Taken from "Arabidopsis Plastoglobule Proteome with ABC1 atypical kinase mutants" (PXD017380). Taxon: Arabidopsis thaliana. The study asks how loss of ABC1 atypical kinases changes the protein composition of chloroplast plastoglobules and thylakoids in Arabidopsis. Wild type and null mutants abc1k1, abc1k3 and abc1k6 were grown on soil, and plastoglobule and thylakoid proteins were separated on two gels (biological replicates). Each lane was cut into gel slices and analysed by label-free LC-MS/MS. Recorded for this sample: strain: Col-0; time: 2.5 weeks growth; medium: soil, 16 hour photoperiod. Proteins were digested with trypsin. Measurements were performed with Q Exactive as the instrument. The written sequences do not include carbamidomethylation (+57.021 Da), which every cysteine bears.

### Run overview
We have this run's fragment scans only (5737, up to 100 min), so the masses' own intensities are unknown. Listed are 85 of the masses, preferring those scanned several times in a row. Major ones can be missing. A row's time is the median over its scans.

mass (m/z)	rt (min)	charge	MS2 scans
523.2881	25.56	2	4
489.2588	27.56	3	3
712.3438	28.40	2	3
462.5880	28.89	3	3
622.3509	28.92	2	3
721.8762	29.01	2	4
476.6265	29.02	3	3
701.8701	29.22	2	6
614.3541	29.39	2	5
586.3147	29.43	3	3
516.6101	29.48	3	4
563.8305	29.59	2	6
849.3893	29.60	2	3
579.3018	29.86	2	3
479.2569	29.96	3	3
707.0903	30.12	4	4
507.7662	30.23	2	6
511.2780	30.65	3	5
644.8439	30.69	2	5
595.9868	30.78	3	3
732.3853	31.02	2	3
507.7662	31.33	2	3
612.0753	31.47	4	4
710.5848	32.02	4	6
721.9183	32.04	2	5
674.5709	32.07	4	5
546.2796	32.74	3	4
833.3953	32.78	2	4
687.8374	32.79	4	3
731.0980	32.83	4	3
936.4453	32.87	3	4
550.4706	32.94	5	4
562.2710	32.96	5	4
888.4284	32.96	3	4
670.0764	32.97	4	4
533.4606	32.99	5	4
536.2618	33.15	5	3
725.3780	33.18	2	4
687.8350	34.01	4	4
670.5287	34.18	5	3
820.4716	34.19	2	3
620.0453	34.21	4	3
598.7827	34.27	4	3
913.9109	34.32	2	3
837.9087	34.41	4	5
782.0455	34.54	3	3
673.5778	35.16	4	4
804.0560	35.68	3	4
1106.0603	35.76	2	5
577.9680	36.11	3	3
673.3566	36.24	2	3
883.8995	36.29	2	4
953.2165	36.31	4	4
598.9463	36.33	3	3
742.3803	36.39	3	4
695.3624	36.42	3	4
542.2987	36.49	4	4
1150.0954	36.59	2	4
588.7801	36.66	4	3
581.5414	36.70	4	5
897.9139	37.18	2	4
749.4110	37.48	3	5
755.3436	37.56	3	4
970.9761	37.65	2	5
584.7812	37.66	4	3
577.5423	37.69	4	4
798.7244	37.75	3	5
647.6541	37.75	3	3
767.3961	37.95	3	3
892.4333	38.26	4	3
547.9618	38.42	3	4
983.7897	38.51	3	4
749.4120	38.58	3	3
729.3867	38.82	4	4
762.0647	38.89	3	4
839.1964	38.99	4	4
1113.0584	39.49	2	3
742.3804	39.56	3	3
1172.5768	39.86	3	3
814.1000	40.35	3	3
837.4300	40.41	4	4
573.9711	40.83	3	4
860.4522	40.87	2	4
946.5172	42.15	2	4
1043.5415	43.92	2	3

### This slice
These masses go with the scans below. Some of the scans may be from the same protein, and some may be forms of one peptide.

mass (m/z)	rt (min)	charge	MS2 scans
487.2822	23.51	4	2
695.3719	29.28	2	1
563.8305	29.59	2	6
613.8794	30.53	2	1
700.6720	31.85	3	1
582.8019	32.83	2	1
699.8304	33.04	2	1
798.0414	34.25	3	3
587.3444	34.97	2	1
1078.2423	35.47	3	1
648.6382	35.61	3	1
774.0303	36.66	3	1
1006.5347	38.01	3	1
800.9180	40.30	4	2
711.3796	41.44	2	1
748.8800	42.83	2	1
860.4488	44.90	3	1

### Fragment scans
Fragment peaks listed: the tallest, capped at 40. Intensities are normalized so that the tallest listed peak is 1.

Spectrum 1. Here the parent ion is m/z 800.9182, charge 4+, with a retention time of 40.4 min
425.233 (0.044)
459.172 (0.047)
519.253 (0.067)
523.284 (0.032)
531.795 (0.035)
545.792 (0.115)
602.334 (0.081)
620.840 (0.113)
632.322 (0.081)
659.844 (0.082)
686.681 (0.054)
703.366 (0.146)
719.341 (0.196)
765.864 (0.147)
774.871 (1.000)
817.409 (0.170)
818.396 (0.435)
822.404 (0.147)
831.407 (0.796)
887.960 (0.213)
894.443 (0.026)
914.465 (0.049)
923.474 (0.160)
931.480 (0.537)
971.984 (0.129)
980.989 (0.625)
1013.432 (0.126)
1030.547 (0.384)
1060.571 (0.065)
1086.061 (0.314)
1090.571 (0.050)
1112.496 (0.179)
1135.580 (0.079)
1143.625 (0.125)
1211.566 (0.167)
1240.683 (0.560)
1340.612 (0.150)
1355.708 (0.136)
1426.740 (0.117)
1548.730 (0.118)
Labelled peaks:
- y5, 632.322
- y6, 703.366
- y7, 818.396
- y8, 931.480
- y9, 1030.547
- y10, 1143.625
- y11, 1240.683
- y11^2, 620.840
- y12, 1355.708
- y13, 1426.740
- b8, 894.443
- b10, 1090.571
- b10^2, 545.792
- b11^2, 602.334
- b12^2, 659.844
- b14, 1548.730
- b14^2, 774.871
- b15^2, 831.407
- b16^2, 887.960
- b17^2, 923.474
- b18^2, 980.989
- b19^3, 686.681
- b20^2, 1086.061
- b21^2, 1135.580
- b14-H2O^2, 765.864
- b15-H2O^2, 822.404
- b17-H2O^2, 914.465
- b18-H2O^2, 971.984
- LDDD internal, 459.172
Assignment: KQEVHTNGPVLDDDILADPLVIDAIENEK
Confidence: 0.50
Lower-ranked matches: KQEVHTNGPVLDDDIIADPLVIDAIENEK (prob. 0.50)
Probably mixed in: YPEVVDFYDYYK, 2+, precursor 800.87. Ions: y7 1013.432, y8 1112.496, y9 1211.566, y10 1340.612

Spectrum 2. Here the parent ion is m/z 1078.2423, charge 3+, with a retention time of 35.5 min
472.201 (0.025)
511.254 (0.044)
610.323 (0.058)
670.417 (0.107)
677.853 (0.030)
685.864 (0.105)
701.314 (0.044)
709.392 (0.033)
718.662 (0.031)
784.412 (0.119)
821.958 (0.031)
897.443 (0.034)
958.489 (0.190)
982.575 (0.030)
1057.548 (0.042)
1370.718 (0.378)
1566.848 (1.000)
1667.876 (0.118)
Labelled peaks:
- y6, 670.417
- y13, 1370.718
- y13^2, 685.864
- y15, 1566.848
- b9, 958.489
- b13^2, 677.853
- b15^2, 784.412
- PVEAN internal, 511.254
- PVEANV internal, 610.323
Assignment: SKEVDATQVPVEANVVPVPDSTSNVPVVEVK
Confidence: 0.60
Lower-ranked matches: other (prob. 0.40)

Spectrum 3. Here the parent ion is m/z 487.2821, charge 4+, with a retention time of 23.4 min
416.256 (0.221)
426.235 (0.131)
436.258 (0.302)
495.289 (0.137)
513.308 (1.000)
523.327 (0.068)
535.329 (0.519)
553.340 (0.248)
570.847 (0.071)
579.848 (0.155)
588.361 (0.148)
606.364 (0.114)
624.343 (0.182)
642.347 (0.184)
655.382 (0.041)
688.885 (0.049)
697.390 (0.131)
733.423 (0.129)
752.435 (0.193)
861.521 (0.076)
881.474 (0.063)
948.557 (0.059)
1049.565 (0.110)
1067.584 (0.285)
Labelled peaks:
- y4, 416.256
- y5, 513.308
- y6, 642.347
- y10, 1067.584
- y13^2, 697.390
- y17^3, 606.364
- b5, 553.340
- y5-H2O, 495.289
- y6-H2O, 624.343
- y10-H2O, 1049.565
- y13-NH3^2, 688.885
- b4-H2O, 436.258
- b5-H2O, 535.329
- b7-H2O, 733.423
- b8-H2O, 861.521
- b11-H2O^2, 579.848
- PVTQ internal, 426.235
- PVPTK internal, 523.327
Assignment: EVKPVPTKPVTQEPTAPK
Confidence: 0.90

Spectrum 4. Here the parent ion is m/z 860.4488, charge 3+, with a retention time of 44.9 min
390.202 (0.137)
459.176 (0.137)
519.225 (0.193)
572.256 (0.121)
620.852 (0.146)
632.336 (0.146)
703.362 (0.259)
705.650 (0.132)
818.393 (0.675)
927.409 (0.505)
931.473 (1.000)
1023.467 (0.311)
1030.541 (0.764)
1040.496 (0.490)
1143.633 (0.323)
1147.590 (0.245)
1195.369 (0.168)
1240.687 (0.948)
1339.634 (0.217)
Labelled peaks:
- y3, 390.202
- y5, 632.336
- y6, 703.362
- y7, 818.393
- y8, 931.473
- y9, 1030.541
- y10, 1143.633
- y11, 1240.687
- y11^2, 620.852
- b9, 927.409
- b10, 1040.496
- b13, 1339.634
- b10-NH3, 1023.467
- LDDD internal, 459.176
Assignment: TNGPVLDDDILADPLVIDAIENEK
Confidence: 0.45
Lower-ranked matches: TNGPVLDDDIIADPLVIDAIENEK (prob. 0.45)

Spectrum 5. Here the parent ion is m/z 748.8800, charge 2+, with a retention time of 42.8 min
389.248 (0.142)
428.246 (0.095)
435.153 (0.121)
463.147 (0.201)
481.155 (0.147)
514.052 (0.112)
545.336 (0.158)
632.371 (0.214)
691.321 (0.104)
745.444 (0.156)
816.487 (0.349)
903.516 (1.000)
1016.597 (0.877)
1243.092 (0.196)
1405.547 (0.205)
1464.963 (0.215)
Labelled peaks:
- y5, 545.336
- y6, 632.371
- y7, 745.444
- y8, 816.487
- y9, 903.516
- y10, 1016.597
- b4, 481.155
- b4-H2O, 463.147
Assignment: DDSYLSALSGVLEK
Confidence: 0.90

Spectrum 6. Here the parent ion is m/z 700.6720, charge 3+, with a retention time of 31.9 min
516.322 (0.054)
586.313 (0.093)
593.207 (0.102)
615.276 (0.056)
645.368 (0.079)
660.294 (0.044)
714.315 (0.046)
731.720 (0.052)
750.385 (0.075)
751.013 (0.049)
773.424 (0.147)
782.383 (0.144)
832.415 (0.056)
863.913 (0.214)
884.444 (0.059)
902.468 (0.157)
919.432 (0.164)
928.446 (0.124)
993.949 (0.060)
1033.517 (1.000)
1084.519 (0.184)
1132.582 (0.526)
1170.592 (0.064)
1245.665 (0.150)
Labelled peaks:
- y4, 516.322
- y5, 645.368
- y6, 773.424
- y7, 902.468
- y8, 1033.517
- y9, 1132.582
- y10, 1245.665
- y13^2, 782.383
- y14^2, 863.913
- y15^2, 928.446
- y16^2, 993.949
- y7-H2O, 884.444
- y13-CH4SO^2, 750.385
- y15-H2O^2, 919.432
Assignment: LMEYGNM[Oxidation]LVMEQENVKR
Confidence: 0.99

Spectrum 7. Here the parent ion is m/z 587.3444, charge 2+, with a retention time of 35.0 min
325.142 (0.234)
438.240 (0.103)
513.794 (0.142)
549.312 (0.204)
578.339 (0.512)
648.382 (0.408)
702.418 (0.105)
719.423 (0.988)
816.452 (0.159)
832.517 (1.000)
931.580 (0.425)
Labelled peaks:
- y4, 549.312
- y5, 648.382
- y6, 719.423
- y7, 832.517
- y8, 931.580
- b4-NH3, 438.240
- prec-H2O^2, 578.339
Assignment: QNVLAVQVFR
Confidence: 0.99

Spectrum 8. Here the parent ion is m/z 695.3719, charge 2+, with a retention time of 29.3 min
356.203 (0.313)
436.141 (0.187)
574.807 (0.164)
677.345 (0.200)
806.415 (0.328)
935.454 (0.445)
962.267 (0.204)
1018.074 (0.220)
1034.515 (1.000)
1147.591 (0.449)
Labelled peaks: no assignments
Assignment: no confident match

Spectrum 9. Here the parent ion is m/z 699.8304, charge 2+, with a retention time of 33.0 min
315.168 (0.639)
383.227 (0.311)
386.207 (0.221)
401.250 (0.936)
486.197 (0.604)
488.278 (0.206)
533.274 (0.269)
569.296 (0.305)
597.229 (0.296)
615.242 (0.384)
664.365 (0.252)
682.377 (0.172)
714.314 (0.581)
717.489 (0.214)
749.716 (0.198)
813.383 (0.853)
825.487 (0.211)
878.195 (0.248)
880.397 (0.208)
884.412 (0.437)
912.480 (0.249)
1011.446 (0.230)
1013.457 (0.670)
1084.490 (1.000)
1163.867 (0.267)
Labelled peaks:
- y5, 486.197
- y6, 615.242
- y7, 714.314
- y8, 813.383
- y9, 884.412
- y10, 1013.457
- y11, 1084.490
- b3, 315.168
- b4, 386.207
- y6-H2O, 597.229
Assignment: NSLAEAVVEGTGDH
Confidence: 0.99

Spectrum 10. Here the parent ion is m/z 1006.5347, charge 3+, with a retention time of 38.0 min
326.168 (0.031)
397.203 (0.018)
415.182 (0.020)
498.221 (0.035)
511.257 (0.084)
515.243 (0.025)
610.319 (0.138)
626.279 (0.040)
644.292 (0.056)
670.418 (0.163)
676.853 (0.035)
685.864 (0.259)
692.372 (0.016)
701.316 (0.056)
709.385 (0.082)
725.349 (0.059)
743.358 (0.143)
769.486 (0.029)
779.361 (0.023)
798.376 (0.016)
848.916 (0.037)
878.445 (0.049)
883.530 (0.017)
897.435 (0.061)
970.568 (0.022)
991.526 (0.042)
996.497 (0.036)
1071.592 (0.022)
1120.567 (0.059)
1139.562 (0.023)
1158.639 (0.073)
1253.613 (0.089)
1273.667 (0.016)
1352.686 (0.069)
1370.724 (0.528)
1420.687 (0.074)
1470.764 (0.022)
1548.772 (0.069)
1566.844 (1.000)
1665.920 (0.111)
Labelled peaks:
- y6, 670.418
- y7, 769.486
- y8, 883.530
- y9, 970.568
- y10, 1071.592
- y11, 1158.639
- y12, 1273.667
- y13, 1370.724
- y13^2, 685.864
- y15, 1566.844
- y16, 1665.920
- b4, 415.182
- b6, 644.292
- b7, 743.358
- b11, 1139.562
- b12, 1253.613
- b13, 1352.686
- b15, 1548.772
- y13-H2O^2, 676.853
- b5-H2O, 498.221
- b6-H2O, 626.279
- b7-H2O, 725.349
- PVEAN internal, 511.257
- PVEANV internal, 610.319
Assignment: EVDATQVPVEANVVPVPDSTSNVPVVEVK
Confidence: 0.99

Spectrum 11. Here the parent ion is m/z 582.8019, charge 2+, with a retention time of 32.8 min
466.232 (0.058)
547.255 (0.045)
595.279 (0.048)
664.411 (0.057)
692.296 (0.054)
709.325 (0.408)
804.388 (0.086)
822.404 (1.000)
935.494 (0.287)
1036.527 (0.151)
Labelled peaks:
- y3, 466.232
- y4, 595.279
- y5, 709.325
- y6, 822.404
- y7, 935.494
- y8, 1036.527
- y5-NH3, 692.296
- y6-H2O, 804.388
- LNEW[Trp->Kynurenin] internal, 547.255
Assignment: GATILNEW[Trp->Kynurenin]EK
Confidence: 0.85
Lower-ranked matches: other (prob. 0.15)

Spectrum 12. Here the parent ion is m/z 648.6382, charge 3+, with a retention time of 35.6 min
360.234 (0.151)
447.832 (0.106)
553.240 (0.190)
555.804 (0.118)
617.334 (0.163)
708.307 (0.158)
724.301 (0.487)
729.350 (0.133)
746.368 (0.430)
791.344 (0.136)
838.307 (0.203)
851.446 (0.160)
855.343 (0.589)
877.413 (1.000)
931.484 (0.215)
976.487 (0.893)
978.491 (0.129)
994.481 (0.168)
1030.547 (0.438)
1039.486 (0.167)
Compared with scan 6, the neutral mass is about 156.10 Da lighter. Shifted by that mass: scan 6's y6 to 617.334 (y5 here), y7 to 746.368 (y6 here), y8 to 877.413 (y7 here), y9 to 976.487 (y8 here).
Labelled peaks:
- y5, 617.334
- y6, 746.368
- y7, 877.413
- y8, 976.487
- b4, 553.240
- b6, 724.301
- b7, 855.343
- y6-NH3, 729.350
- b7-CH4SO, 791.344
- b7-NH3, 838.307
Assignment: LM[Oxidation]EYGNMLVMEQENVK
Confidence: 0.65
Lower-ranked matches: LMEYGNM[Oxidation]LVMEQENVK (prob. 0.25)

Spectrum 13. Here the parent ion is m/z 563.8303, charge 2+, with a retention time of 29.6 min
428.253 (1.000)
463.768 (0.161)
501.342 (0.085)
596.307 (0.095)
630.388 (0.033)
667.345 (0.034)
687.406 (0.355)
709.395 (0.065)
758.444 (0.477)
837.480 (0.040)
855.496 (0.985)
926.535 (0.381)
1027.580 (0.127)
Labelled peaks:
- y4, 501.342
- y5, 630.388
- y6, 687.406
- y7, 758.444
- y8, 855.496
- y8^2, 428.253
- y9, 926.535
- y9^2, 463.768
- y10, 1027.580
- y8-H2O, 837.480
- PAGELQ internal, 596.307
Assignment: VTAPAGELQLK
Confidence: 0.99

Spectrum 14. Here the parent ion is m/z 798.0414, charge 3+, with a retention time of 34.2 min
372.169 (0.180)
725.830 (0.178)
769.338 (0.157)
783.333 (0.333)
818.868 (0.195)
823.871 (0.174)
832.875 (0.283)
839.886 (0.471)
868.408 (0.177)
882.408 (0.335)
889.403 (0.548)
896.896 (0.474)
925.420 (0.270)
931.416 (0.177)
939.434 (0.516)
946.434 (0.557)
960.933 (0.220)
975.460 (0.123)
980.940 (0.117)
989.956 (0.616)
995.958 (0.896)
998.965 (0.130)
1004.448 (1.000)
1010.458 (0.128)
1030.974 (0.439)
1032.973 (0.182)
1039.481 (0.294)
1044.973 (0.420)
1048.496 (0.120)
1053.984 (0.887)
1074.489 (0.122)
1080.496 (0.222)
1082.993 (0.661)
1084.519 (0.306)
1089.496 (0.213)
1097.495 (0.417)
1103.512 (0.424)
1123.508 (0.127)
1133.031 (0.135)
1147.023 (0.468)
Labelled peaks:
- y17^2, 889.403
- y18^2, 946.434
- y19^2, 995.958
- y20^2, 1039.481
- y21^2, 1082.993
- b22^2, 1123.508
- y20-NH3^2, 1030.974
- y21-NH3^2, 1074.489
- b20-H2O^2, 1004.448
Assignment: NLSSVNTVAQM[Oxidation]GSGEYADKGYGK
Confidence: 0.80
Lower-ranked matches: other (prob. 0.20)

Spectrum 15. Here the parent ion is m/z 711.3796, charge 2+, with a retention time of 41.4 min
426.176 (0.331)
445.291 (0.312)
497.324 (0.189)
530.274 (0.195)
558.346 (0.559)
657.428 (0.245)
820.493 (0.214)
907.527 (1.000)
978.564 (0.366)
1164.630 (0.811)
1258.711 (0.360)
Labelled peaks:
- y6, 657.428
- y7, 820.493
- y8, 907.527
- y9, 978.564
- y10, 1164.630
- b3-H2O, 426.176
Assignment: EQWASYVLNAIK
Confidence: 0.90

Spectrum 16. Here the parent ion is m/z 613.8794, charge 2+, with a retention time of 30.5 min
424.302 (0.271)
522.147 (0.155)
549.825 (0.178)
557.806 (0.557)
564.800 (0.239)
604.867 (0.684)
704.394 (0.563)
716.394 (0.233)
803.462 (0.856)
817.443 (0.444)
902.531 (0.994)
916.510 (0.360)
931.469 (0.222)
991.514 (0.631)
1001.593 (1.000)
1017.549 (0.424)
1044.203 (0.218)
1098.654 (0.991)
Labelled peaks:
- y6, 704.394
- y7, 803.462
- y8, 902.531
- y9, 1001.593
- y10, 1098.654
- y10^2, 549.825
- prec-H2O^2, 604.867
Assignment: KPVVVSILSER
Confidence: 0.99

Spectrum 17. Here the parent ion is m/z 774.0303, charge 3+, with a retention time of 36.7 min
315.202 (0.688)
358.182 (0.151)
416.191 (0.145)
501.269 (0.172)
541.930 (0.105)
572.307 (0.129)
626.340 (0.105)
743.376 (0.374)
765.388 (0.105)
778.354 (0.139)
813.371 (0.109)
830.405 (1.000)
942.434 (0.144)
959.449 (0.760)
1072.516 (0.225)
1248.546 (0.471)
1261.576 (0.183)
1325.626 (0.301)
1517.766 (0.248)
Labelled peaks:
- y3, 315.202
- y5, 501.269
- y6, 572.307
- y8, 743.376
- y9, 830.405
- y10, 959.449
- y11, 1072.516
- b4, 416.191
- b6, 626.340
- b12, 1248.546
- y9-NH3, 813.371
- y10-NH3, 942.434
Assignment: MGINPIMM[Oxidation]SAGELESGNAGEPAK
Confidence: 0.50
Lower-ranked matches: MGINPIM[Oxidation]MSAGELESGNAGEPAK (prob. 0.40); other (prob. 0.10)

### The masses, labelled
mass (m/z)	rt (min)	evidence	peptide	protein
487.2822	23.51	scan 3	EVKPVPTKPVTQEPTAPK	TIC62
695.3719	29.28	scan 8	unlabelled	-
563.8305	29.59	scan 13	VTAPAGELQLK	GLU1
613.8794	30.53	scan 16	KPVVVSILSER	OXP1
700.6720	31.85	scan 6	LMEYGNM[Oxidation]LVMEQENVKR	RCA
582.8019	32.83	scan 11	GATILNEW[Trp->Kynurenin]EK	GLU1
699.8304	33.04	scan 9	NSLAEAVVEGTGDH	GLU1
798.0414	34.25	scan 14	NLSSVNTVAQM[Oxidation]GSGEYADKGYGK (uncertain)	-
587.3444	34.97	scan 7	QNVLAVQVFR	beta-galactosidase (A0A7G2EWN3)
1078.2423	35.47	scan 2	SKEVDATQVPVEANVVPVPDSTSNVPVVEVK (uncertain)	TIC62, if the peptide is right
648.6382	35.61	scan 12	LM[Oxidation]EYGNMLVMEQENVK (site uncertain)	RCA
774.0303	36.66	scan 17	MGINPIMM[Oxidation]SAGELESGNAGEPAK (site uncertain)	RCA
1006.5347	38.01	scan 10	EVDATQVPVEANVVPVPDSTSNVPVVEVK	TIC62
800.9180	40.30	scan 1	KQEVHTNGPVLDDDILADPLVIDAIENEK (I or L uncertain)	GLU1
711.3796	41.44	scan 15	EQWASYVLNAIK	SECA1
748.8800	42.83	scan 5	DDSYLSALSGVLEK	AKHSDH1
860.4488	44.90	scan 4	TNGPVLDDDILADPLVIDAIENEK (I or L uncertain)	GLU1

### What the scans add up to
- Scans 1, 4, 9, 11 and 13: 5 peptides of Ferredoxin-dependent glutamate synthase 1, chloroplastic/mitochondrial (GLU1, Q9ZNZ7). These scans cover residues 1337-1365, 1487-1500, 1552-1562 and 1577-1586 of its 1622 residues.
- Scans 3 and 10: 2 peptides of Protein TIC 62, chloroplastic (TIC62, Q8H0U5). These scans cover residues 344-361 and 407-435 of its 641 residues. Scan 2 may belong here too.
- Scans 6, 12 and 17: 3 peptides of Ribulose bisphosphate carboxylase/oxygenase activase, chloroplastic (RCA, P10896). These scans cover residues 182-204 and 393-409 of its 474 residues.